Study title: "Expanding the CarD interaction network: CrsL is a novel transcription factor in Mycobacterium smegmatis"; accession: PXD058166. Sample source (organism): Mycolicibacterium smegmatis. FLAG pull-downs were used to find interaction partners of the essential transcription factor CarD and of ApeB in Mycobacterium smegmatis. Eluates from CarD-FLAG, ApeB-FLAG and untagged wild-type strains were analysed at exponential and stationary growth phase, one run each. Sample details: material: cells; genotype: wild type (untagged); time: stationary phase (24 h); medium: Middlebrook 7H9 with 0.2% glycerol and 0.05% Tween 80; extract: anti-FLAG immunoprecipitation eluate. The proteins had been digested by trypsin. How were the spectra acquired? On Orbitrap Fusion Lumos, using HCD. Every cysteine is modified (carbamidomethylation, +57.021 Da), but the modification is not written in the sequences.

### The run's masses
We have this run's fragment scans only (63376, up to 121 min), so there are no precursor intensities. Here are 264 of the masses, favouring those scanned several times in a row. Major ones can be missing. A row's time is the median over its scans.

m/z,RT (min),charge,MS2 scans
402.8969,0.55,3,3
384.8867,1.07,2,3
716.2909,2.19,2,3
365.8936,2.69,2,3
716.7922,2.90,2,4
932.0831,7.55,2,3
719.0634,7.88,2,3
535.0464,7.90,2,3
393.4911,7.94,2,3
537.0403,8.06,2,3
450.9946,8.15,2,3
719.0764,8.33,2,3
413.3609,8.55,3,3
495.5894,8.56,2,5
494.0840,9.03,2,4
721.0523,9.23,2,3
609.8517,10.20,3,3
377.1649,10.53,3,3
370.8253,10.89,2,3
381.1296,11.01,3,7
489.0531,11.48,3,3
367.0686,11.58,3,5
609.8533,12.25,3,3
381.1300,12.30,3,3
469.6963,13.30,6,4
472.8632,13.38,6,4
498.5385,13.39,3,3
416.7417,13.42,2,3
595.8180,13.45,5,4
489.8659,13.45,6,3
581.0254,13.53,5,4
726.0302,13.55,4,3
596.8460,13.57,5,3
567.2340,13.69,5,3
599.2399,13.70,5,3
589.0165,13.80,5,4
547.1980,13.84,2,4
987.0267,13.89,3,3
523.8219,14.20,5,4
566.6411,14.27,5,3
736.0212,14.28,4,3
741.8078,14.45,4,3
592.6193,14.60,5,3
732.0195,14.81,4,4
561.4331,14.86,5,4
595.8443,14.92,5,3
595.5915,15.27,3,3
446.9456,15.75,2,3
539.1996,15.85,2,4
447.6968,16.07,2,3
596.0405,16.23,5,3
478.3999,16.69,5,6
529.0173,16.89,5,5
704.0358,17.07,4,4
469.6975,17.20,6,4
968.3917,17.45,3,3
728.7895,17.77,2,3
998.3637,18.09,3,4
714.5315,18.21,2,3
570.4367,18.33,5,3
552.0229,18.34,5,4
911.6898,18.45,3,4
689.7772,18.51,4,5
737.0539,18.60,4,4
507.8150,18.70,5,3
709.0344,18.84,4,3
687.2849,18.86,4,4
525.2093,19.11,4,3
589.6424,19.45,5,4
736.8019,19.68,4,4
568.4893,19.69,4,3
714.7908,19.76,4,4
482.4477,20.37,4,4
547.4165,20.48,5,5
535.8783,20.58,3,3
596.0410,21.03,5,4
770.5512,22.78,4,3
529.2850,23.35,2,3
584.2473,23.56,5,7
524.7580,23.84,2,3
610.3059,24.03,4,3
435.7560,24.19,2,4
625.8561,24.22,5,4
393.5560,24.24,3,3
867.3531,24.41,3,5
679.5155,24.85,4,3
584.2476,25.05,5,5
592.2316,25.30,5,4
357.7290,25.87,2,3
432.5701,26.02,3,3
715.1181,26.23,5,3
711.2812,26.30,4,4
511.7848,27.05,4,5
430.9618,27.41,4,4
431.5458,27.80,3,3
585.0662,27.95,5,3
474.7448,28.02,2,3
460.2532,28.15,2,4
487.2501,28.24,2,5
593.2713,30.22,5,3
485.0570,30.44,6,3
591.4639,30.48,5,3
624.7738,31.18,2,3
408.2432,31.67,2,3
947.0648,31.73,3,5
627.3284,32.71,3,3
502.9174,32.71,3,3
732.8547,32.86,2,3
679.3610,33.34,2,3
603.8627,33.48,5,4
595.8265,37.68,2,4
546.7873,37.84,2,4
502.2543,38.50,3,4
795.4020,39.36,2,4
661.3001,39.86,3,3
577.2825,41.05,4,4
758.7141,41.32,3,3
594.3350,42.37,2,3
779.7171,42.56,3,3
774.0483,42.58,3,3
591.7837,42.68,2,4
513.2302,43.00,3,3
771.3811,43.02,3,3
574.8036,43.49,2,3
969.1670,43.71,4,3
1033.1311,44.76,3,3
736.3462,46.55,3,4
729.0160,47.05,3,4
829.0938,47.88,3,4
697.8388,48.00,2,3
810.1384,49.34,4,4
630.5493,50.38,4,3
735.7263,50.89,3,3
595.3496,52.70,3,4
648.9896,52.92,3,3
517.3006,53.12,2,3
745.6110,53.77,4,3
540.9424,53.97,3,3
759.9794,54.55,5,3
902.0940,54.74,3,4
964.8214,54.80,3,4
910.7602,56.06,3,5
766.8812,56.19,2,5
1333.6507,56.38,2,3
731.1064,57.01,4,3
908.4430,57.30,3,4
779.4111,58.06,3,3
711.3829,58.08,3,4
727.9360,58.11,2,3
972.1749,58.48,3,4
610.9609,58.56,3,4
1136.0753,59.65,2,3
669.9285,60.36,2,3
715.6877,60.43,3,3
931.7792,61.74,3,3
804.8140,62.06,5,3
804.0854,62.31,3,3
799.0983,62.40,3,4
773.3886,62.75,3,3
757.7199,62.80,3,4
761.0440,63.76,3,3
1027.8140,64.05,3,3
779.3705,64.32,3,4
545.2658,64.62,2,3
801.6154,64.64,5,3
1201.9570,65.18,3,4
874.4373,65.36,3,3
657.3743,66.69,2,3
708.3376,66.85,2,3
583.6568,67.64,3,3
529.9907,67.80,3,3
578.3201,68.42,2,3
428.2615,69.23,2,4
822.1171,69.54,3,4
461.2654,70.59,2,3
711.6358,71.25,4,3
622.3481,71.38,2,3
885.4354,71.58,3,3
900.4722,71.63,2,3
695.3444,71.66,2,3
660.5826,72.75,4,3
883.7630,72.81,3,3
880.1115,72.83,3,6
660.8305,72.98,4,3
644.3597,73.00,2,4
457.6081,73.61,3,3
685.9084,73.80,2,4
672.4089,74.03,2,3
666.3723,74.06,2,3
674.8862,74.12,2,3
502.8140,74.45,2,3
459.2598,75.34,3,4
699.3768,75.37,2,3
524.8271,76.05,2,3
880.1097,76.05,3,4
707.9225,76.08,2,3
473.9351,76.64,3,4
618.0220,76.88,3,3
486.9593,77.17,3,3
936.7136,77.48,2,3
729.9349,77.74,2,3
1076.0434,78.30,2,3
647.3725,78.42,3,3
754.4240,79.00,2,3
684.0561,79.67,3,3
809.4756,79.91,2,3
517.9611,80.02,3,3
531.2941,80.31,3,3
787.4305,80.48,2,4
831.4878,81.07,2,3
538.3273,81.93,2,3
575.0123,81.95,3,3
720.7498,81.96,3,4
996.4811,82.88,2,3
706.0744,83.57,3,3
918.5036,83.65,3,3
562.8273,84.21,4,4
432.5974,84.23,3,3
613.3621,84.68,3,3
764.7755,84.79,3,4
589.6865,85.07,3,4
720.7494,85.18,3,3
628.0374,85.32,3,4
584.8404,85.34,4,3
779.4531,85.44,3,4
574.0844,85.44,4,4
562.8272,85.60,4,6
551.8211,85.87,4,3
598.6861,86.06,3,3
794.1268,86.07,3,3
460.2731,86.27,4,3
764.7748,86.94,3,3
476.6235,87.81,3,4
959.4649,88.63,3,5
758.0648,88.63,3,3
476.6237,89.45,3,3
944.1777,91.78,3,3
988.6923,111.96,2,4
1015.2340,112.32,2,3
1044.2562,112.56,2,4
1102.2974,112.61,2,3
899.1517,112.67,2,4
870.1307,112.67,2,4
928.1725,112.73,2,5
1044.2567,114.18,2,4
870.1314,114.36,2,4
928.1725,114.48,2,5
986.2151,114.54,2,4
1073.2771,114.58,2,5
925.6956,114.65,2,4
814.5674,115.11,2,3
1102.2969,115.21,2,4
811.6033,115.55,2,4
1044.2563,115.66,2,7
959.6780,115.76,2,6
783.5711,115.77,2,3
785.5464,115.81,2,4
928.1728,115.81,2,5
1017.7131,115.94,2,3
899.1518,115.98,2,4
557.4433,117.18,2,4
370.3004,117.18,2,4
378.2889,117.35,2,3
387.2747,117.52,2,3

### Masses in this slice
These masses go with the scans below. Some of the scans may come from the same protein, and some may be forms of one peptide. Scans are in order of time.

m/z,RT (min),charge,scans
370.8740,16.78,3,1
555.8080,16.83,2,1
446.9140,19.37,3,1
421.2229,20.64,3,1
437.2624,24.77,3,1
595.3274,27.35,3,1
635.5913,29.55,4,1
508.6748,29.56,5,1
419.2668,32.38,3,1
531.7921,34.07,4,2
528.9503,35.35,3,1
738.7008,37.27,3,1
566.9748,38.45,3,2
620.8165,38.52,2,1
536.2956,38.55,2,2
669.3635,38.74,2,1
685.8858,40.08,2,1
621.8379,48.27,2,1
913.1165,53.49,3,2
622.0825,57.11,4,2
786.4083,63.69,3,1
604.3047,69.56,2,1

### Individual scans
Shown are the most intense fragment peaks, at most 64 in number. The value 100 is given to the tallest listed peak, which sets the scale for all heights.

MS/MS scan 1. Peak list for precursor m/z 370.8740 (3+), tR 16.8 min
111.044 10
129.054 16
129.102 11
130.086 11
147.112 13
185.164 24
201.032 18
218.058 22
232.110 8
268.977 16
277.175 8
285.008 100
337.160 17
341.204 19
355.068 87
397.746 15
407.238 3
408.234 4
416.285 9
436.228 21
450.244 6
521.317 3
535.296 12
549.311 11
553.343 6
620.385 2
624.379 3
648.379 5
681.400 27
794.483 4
Potential peptides:
#1 GCVLGAHAVVK 99%
Matched peaks: 129.102 [y1-H2O]; 130.086 [y1-NH3]; 147.112 [y1]; 218.058 [b2]; 277.175 [y5 2+]; 337.160 [int(GAHA)]; 341.204 [y7 2+]; 397.746 [y8 2+]; 407.238 [int(HAVV)]; 416.285 [y4]; 553.343 [y5]; 624.379 [y6]; 681.400 [y7]; 794.483 [y8]

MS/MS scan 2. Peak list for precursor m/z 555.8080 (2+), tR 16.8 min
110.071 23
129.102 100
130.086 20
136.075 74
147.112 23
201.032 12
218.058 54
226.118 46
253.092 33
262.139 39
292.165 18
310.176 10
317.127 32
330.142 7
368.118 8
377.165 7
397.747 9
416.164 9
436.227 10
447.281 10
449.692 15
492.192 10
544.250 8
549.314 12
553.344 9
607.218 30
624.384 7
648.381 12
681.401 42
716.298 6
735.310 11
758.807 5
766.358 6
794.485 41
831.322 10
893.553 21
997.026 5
Same neutral mass as scan 1, in a different charge state and at about the same time. Recurring here: scan 1's b2, y1, y5, y6, y7, y8 and y8 2+.
Potential peptides:
#1 GCVLGAHAVVK 99%
Matched peaks: 110.071 [imm H]; 129.102 [y1-H2O]; 130.086 [y1-NH3]; 147.112 [y1]; 218.058 [b2]; 317.127 [b3]; 397.747 [y8 2+]; 447.281 [y9 2+]; 553.344 [y5]; 624.384 [y6]; 681.401 [y7]; 766.358 [b8]; 794.485 [y8]; 893.553 [y9]

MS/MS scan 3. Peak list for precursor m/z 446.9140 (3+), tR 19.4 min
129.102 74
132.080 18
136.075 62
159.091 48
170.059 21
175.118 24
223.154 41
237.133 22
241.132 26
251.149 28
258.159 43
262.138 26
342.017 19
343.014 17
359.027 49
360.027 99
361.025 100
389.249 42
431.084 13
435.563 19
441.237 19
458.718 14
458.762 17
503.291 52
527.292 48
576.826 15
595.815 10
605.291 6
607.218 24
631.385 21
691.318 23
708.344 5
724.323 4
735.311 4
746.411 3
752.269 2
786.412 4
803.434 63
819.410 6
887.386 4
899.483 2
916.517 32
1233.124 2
Potential peptides:
#1 WVHIGDKNTIR 99%
Matched peaks: 159.091 [imm W]; 175.118 [y1]; 258.159 [a2]; 389.249 [y3]; 441.237 [p-NH3 3+]; 458.762 [y8 2+]; 503.291 [y4]; 527.292 [y9 2+]; 576.826 [y10 2+]; 631.385 [y5]; 708.344 [b6]; 746.411 [y6]; 786.412 [y7-NH3]; 803.434 [y7]; 819.410 [b7-NH3]; 899.483 [y8-NH3]; 916.517 [y8]

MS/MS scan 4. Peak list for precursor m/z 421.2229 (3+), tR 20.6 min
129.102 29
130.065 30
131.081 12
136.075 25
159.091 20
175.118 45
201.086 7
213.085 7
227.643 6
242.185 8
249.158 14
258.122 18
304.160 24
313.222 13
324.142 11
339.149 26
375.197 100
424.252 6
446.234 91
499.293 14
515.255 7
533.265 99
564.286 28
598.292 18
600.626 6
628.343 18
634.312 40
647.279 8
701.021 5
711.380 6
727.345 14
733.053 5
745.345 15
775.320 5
Potential peptides:
#1 KLAWETSAAER 99%
Matched peaks: 159.091 [imm W]; 175.118 [y1]; 201.086 [int(AE)]; 242.185 [b2]; 258.122 [int(AW)]; 304.160 [y2]; 313.222 [b3]; 375.197 [y3]; 446.234 [y4]; 515.255 [y5-H2O]; 533.265 [y5]; 628.343 [b5]; 634.312 [y6]; 711.380 [b6-H2O]; 745.345 [y7-H2O]

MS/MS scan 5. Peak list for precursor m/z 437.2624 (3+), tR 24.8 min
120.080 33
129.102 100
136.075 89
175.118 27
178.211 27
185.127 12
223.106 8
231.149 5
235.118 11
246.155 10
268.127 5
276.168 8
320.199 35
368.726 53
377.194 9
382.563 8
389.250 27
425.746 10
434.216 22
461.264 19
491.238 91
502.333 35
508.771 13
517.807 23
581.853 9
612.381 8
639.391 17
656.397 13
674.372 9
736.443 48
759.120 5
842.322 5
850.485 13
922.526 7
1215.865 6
Potential peptides:
#1 FKLANPHIITR 99%
Matched peaks: 120.080 [imm F]; 175.118 [y1]; 185.127 [int(LA)]; 235.118 [int(PH)]; 276.168 [b2]; 320.199 [y5 2+]; 368.726 [y6 2+]; 389.250 [b3]; 425.746 [y7 2+]; 461.264 [b8 2+]; 502.333 [y4]; 517.807 [b9 2+]; 581.853 [y10 2+]; 639.391 [y5]; 736.443 [y6]; 850.485 [y7]

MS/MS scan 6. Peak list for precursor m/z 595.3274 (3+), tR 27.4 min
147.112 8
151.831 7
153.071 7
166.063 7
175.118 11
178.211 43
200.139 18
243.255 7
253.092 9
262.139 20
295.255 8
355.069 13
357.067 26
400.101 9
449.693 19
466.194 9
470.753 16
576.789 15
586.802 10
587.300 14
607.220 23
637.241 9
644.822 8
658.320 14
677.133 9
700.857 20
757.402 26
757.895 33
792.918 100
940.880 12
Potential peptides:
#1 AKALLDQEGRDDLALR 90%
Matched peaks: 175.118 [y1]; 200.139 [b2]; 586.802 [y10 2+]; 587.300 [y10 2+ isotope]; 700.857 [y12 2+]; 757.402 [y13 2+]; 792.918 [y14 2+]

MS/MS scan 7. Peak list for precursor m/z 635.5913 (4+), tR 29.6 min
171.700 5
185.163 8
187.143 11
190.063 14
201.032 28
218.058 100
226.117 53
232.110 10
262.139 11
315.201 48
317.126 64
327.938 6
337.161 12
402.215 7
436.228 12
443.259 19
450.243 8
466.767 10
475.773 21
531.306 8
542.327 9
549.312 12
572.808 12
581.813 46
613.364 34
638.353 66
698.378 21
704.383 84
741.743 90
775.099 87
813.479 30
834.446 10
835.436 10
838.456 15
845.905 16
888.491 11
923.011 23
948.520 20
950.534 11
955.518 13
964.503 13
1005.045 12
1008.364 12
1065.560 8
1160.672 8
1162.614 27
Potential peptides:
#1 GCVLGAHAVVKGDIPDHSIAVGAPAK 99%
Matched peaks: 190.063 [a2]; 218.058 [b2]; 226.117 [int(GAP)]; 315.201 [y3]; 317.126 [b3]; 337.161 [int(GAHA)]; 443.259 [y5]; 466.767 [y10-H2O 2+]; 475.773 [y10 2+]; 542.327 [y6]; 572.808 [y12-H2O 2+]; 581.813 [y12 2+]; 613.364 [y7]; 638.353 [y13 2+]; 741.743 [y23 3+]; 813.479 [y9]; 923.011 [y19 2+]; 950.534 [y10]; 964.503 [b10]; 1065.560 [y11]; 1162.614 [y12]

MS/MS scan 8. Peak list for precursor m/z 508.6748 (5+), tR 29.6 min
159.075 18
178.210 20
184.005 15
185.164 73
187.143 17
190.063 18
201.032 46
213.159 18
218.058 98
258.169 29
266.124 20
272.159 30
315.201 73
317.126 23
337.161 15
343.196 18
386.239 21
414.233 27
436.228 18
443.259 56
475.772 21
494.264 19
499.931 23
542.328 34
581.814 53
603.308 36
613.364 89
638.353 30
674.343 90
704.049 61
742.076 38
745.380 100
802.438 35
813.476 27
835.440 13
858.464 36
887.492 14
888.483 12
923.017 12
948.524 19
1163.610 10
Same neutral mass as scan 7, in a different charge state and at about the same time. Recurring here: that scan's y5, y6, y7, y9, y10 2+, y12 2+, y13 2+ and y19 2+.
Potential peptides:
#1 GCVLGAHAVVKGDIPDHSIAVGAPAK 99%
Matched peaks: 185.164 [int(VL-CO)]; 190.063 [a2]; 213.159 [int(VL)]; 218.058 [b2]; 266.124 [int(GAH)]; 272.159 [int(SIA)]; 315.201 [y3]; 317.126 [b3]; 337.161 [int(GAHA)]; 386.239 [y4]; 414.233 [int(KGDI)]; 443.259 [y5]; 475.772 [y10 2+]; 542.328 [y6]; 581.814 [y12 2+]; 613.364 [y7]; 638.353 [y13 2+]; 704.049 [y22 3+]; 813.476 [y9]; 887.492 [y18 2+]; 923.017 [y19 2+]

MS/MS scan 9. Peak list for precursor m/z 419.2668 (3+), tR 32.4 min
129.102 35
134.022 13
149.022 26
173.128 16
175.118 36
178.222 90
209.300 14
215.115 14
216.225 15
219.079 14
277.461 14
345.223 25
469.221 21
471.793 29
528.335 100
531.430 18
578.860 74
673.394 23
Potential peptides:
#1 VTILRNTLIGR 99%
Matched peaks: 173.128 [a2]; 175.118 [y1]; 215.115 [y2-NH3]; 345.223 [y3]; 471.793 [y8 2+]; 528.335 [y9 2+]; 578.860 [y10 2+]; 673.394 [y6]

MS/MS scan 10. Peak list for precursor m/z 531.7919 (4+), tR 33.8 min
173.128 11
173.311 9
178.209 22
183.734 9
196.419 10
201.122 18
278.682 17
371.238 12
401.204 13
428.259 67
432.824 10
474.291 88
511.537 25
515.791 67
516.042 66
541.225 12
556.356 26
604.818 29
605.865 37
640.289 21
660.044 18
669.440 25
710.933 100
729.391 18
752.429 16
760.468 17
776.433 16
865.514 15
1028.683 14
Potential peptides:
#1 M[+15.9949]DDINVPIKDQGIIKGPVR 90%
Matched peaks: 278.682 [y5 2+]; 371.238 [y3]; 428.259 [y4]; 474.291 [y13 3+]; 515.791 [p-CH4SO 4+]; 516.042 [p-CH4SO 4+ isotope]; 541.225 [b5-CH4SO]; 556.356 [y5]; 605.865 [y11 2+]; 640.289 [b6-CH4SO]; 669.440 [y6]; 710.933 [y13 2+]; 760.468 [y14 2+]; 865.514 [y16-NH3 2+]

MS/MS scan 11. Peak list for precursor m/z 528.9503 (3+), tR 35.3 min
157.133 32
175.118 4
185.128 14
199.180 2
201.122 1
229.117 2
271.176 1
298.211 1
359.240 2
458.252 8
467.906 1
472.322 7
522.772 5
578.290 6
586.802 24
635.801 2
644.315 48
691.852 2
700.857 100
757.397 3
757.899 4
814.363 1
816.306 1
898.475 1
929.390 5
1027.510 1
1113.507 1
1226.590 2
Compared with scan 6, the neutral mass is about 199.13 Da lighter. Recurring here: scan 6's y1, y10 2+, y12 2+ and y13 2+.
Potential peptides:
#1 ALLDQEGRDDLALR 99%
Matched peaks: 157.133 [a2]; 175.118 [y1]; 185.128 [b2]; 201.122 [int(LD-CO)]; 229.117 [int(LD)]; 271.176 [y2-NH3]; 298.211 [b3]; 359.240 [y3]; 458.252 [y8 2+]; 472.322 [y4]; 522.772 [y9 2+]; 578.290 [y10-NH3 2+]; 586.802 [y10 2+]; 635.801 [y11-NH3 2+]; 644.315 [y11 2+]; 691.852 [y12-H2O 2+]; 700.857 [y12 2+]; 757.397 [y13 2+]; 757.899 [y13 2+ isotope]; 898.475 [y8-NH3]; 1027.510 [y9-NH3]; 1113.507 [b10]; 1226.590 [b11]

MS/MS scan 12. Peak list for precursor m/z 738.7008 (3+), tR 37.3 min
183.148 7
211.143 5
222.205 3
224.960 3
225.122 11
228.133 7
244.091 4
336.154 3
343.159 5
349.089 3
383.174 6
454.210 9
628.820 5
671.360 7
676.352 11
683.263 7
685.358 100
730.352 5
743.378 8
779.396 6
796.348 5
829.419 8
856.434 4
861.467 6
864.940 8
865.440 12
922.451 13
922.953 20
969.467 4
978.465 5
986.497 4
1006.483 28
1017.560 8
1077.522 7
Potential peptides:
#1 [+42.0106]-TVQDATATETHGVTLTDAAAAK 90%
Matched peaks: 225.122 [b2-H2O]; 343.159 [int(VQD)]; 743.378 [y15 2+]; 829.419 [y17 2+]; 856.434 [y18-NH3 2+]; 861.467 [y9]; 864.940 [y18 2+]; 865.440 [y18 2+ isotope]; 922.451 [y19 2+]; 922.953 [y19 2+ isotope]; 1017.560 [y11]

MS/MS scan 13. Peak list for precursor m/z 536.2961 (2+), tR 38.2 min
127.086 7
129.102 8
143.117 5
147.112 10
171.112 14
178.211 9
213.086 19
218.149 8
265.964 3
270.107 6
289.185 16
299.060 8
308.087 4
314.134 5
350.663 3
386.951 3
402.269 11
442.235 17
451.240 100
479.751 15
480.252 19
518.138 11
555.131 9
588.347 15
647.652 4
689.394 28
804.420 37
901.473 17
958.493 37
Potential peptides:
#1 IGPDTWIAAK 99%
Matched peaks: 129.102 [y1-H2O]; 143.117 [a2]; 147.112 [y1]; 171.112 [b2]; 213.086 [int(PD)]; 218.149 [y2]; 270.107 [int(GPD)]; 289.185 [y3]; 314.134 [int(PDT)]; 402.269 [y4]; 442.235 [y8-H2O 2+]; 451.240 [y8 2+]; 479.751 [y9 2+]; 588.347 [y5]; 689.394 [y6]; 804.420 [y7]; 901.473 [y8]; 958.493 [y9]

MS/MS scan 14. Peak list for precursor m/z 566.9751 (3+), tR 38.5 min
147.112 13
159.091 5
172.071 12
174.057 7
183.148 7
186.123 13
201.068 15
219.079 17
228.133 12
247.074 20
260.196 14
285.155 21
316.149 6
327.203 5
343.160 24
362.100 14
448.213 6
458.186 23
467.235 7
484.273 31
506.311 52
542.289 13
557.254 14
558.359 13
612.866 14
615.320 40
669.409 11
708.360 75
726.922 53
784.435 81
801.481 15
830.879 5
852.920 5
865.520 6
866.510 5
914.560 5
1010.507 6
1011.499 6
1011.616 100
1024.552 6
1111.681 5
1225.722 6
Potential peptides:
#1 MDDINVPIKDQGIIK 99%
Matched peaks: 147.112 [y1]; 219.079 [a2]; 228.133 [int(IN)]; 247.074 [b2]; 260.196 [y2]; 327.203 [int(INV)]; 343.160 [int(DIN)]; 362.100 [b3]; 458.186 [int(DDIN)]; 506.311 [y9 2+]; 558.359 [y5]; 612.866 [y11 2+]; 669.409 [y12 2+]; 726.922 [y13 2+]; 784.435 [y14 2+]; 801.481 [y7]; 914.560 [y8]; 1011.616 [y9]

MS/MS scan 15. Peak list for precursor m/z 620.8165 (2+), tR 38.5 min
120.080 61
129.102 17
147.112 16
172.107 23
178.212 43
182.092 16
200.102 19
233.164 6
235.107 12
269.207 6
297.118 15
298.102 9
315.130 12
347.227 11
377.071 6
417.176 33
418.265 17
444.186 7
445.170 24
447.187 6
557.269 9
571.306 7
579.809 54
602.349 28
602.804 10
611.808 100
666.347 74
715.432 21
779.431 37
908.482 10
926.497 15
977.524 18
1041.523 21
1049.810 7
Potential peptides:
#1 QADFLTM[+15.9949]ASLK 99%
Matched peaks: 120.080 [imm F]; 129.102 [y1-H2O]; 147.112 [y1]; 172.107 [a2]; 182.092 [b2-H2O]; 200.102 [b2]; 297.118 [b3-H2O]; 298.102 [b3-NH3]; 315.130 [b3]; 347.227 [y3]; 418.265 [y4]; 444.186 [b4-H2O]; 445.170 [b4-NH3]; 557.269 [b5-H2O]; 602.349 [y6-CH4SO]; 611.808 [p-H2O 2+]; 666.347 [y6]; 715.432 [y7-CH4SO]; 779.431 [y7]; 908.482 [y8-H2O]; 926.497 [y8]; 977.524 [y9-CH4SO]; 1041.523 [y9]

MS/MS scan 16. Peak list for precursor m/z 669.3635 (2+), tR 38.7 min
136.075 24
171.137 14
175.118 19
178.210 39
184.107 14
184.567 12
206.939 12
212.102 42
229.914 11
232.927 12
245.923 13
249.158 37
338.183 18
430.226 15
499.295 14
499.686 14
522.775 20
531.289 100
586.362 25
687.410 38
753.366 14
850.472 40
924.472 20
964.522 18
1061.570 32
Potential peptides:
#1 LYPNYTQVIAR 99%
Matched peaks: 136.075 [imm Y]; 175.118 [y1]; 184.107 [int(PN-CO)]; 212.102 [int(PN)]; 249.158 [a2]; 522.775 [y9-NH3 2+]; 531.289 [y9 2+]; 586.362 [y5]; 687.410 [y6]; 850.472 [y7]; 964.522 [y8]; 1061.570 [y9]

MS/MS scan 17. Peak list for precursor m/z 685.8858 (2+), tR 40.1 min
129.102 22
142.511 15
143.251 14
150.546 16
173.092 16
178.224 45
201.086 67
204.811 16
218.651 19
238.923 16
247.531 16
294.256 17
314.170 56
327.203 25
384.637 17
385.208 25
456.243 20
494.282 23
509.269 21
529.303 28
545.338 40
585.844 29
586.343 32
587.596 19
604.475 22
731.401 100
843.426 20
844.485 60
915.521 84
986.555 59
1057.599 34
Potential peptides:
#1 AELAAALADIERK 99%
Matched peaks: 129.102 [y1-H2O]; 173.092 [a2]; 201.086 [b2]; 314.170 [b3]; 327.203 [int(LAAA)]; 385.208 [b4]; 456.243 [b5]; 509.269 [b6-H2O]; 529.303 [y10 2+]; 545.338 [y4]; 585.844 [y11 2+]; 586.343 [y11 2+ isotope]; 731.401 [y6]; 844.485 [y7]; 915.521 [y8]; 986.555 [y9]; 1057.599 [y10]

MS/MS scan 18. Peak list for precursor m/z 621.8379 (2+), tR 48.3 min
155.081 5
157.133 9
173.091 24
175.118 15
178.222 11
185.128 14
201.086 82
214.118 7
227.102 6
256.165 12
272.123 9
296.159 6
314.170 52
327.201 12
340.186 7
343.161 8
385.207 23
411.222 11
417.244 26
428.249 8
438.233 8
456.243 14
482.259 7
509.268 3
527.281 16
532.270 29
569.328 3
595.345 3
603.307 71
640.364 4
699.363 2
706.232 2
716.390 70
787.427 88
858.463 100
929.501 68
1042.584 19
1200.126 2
Compared with scan 17, the neutral mass is about 128.10 Da lighter. Recurring here: scan 17's b2, b3, b4 and b5. Shifted by that mass: that scan's y4 to 417.244 (y3 here), y6 to 603.307 (y5 here), y7 to 716.390 (y6 here), y8 to 787.427 (y7 here), y9 to 858.463 (y8 here).
Potential peptides:
#1 AELAAALADIER 99%
Matched peaks: 157.133 [int(LA-CO)]; 173.091 [a2]; 175.118 [y1]; 185.128 [int(LA)]; 201.086 [b2]; 214.118 [int(AAA)]; 256.165 [int(LAA)]; 296.159 [b3-H2O]; 314.170 [b3]; 327.201 [int(LAAA)]; 385.207 [b4]; 417.244 [y3]; 428.249 [a5]; 438.233 [b5-H2O]; 456.243 [b5]; 509.268 [b6-H2O]; 527.281 [b6]; 532.270 [y4]; 603.307 [y5]; 640.364 [b7]; 699.363 [y6-NH3]; 716.390 [y6]; 787.427 [y7]; 858.463 [y8]; 929.501 [y9]; 1042.584 [y10]

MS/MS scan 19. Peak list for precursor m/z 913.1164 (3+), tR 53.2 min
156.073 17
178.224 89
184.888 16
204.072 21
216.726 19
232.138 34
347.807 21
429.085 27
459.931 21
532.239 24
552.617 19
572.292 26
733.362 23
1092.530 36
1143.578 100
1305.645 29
Potential peptides:
#1 GM[+15.9949]VFLGKDVEIQCTPELAQMEIGR 60%
#2 something unlisted 40%
Matched peaks: 232.138 [y2]; 572.292 [y10 2+]; 733.362 [y6]; 1092.530 [b10]; 1143.578 [y10]

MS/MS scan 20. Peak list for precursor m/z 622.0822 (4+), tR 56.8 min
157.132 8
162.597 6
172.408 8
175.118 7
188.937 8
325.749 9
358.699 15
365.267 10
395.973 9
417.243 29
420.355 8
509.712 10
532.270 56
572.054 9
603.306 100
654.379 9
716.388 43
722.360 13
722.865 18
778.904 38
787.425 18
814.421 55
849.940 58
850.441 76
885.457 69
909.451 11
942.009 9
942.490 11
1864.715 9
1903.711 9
Against scan 18, the neutral mass is about 1242.64 Da heavier. Recurring here: scan 18's y1, y3, y4, y5, y6 and y7.
Potential peptides:
#1 KLAWETSAAERAELAAALADIER 90%
Matched peaks: 175.118 [y1]; 358.699 [y6 2+]; 417.243 [y3]; 532.270 [y4]; 603.306 [y5]; 716.388 [y6]; 722.360 [b13 2+]; 722.865 [b13 2+ isotope]; 778.904 [b14 2+]; 787.425 [y7]; 814.421 [b15 2+]; 849.940 [b16 2+]; 850.441 [b16 2+ isotope]; 885.457 [b17 2+]

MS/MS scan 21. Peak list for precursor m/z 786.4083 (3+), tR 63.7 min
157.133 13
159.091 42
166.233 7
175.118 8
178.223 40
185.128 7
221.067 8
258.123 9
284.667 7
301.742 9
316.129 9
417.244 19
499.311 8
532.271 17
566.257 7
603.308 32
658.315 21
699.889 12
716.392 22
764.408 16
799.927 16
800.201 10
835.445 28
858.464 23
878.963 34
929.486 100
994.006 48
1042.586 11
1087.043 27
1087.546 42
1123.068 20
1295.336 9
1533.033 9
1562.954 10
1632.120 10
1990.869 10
Against scan 20, this peptide measures about 128.10 Da lighter. Recurring here: that scan's y1, y3, y4, y5 and y6. Shifted by that mass, divided by the ion's charge: scan 20's b13 2+ to 658.315 (b12 2+ here).
Potential peptides:
#1 LAWETSAAERAELAAALADIER 99%
Matched peaks: 157.133 [a2]; 159.091 [imm W]; 175.118 [y1]; 185.128 [b2]; 258.123 [y4-NH3 2+]; 316.129 [int(WE)]; 417.244 [y3]; 532.271 [y4]; 603.308 [y5]; 658.315 [b12 2+]; 699.889 [y13 2+]; 716.392 [y6]; 764.408 [y14 2+]; 799.927 [y15 2+]; 835.445 [y16 2+]; 858.464 [y8]; 878.963 [y17 2+]; 929.486 [y18 2+]; 994.006 [y19 2+]; 1042.586 [y10]; 1087.043 [y20 2+]; 1087.546 [y20 2+ isotope]

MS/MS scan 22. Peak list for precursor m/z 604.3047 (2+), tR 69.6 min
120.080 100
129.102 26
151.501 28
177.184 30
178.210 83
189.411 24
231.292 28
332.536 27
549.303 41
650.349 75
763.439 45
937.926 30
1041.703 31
Potential peptides:
#1 [-17.0265]-QADFLTMASLK 90%
Matched peaks: 120.080 [imm F]; 129.102 [y1-H2O]; 549.303 [y5]; 650.349 [y6]; 763.439 [y7]

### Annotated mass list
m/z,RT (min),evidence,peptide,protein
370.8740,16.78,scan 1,GCVLGAHAVVK,Hexapeptide transferase family protein (I7FB24)
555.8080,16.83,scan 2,GCVLGAHAVVK,Hexapeptide transferase family protein (I7FB24)
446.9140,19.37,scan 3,WVHIGDKNTIR,Hexapeptide transferase family protein (I7FB24)
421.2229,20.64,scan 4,KLAWETSAAER,Hexapeptide transferase family protein (I7FB24)
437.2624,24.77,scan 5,FKLANPHIITR,Hexapeptide transferase family protein (I7FB24)
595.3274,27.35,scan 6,AKALLDQEGRDDLALR,HesB/YadR/YfhF family protein (A0R061)
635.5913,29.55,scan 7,GCVLGAHAVVKGDIPDHSIAVGAPAK,Hexapeptide transferase family protein (I7FB24)
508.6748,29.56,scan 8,GCVLGAHAVVKGDIPDHSIAVGAPAK,Hexapeptide transferase family protein (I7FB24)
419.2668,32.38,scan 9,VTILRNTLIGR,Hexapeptide transferase family protein (I7FB24)
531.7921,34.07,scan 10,M[+15.9949]DDINVPIKDQGIIKGPVR,Hexapeptide transferase family protein (I7FB24)
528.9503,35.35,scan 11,ALLDQEGRDDLALR,HesB/YadR/YfhF family protein (A0R061)
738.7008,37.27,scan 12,[+42.0106]-TVQDATATETHGVTLTDAAAAK,HesB/YadR/YfhF family protein (A0R061)
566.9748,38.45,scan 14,MDDINVPIKDQGIIK,Hexapeptide transferase family protein (I7FB24)
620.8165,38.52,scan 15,QADFLTM[+15.9949]ASLK,Hexapeptide transferase family protein (I7FB24)
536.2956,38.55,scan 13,IGPDTWIAAK,Hexapeptide transferase family protein (I7FB24)
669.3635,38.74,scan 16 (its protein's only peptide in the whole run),LYPNYTQVIAR,"TRAP transporter solute receptor, TAXI family (I7F794) (rests on one peptide)"
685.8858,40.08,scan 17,AELAAALADIERK,Hexapeptide transferase family protein (I7FB24)
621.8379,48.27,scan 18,AELAAALADIER,Hexapeptide transferase family protein (I7FB24)
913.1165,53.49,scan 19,GM[+15.9949]VFLGKDVEIQCTPELAQMEIGR (uncertain),"Hexapeptide transferase family protein (I7FB24), if the peptide is right"
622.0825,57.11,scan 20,KLAWETSAAERAELAAALADIER,Hexapeptide transferase family protein (I7FB24)
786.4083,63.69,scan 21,LAWETSAAERAELAAALADIER,Hexapeptide transferase family protein (I7FB24)
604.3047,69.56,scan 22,[-17.0265]-QADFLTMASLK,Hexapeptide transferase family protein (I7FB24)

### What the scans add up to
- Scans 1, 2, 3, 4, 5, 7, 8, 9, 10, 13, 14, 15, 17, 18, 20, 21 and 22: 14 peptides of Hexapeptide transferase family protein (MSMEI_1024, I7FB24). These scans cover residues 23-33, 55-65, 90-100, 147-212 and 218-241 of its 247 residues. Scan 19 may belong here too.
- Scans 6, 11 and 12: 3 peptides of HesB/YadR/YfhF family protein (MSMEG_4272, A0R061). These scans cover residues 2-39 of its 118 residues.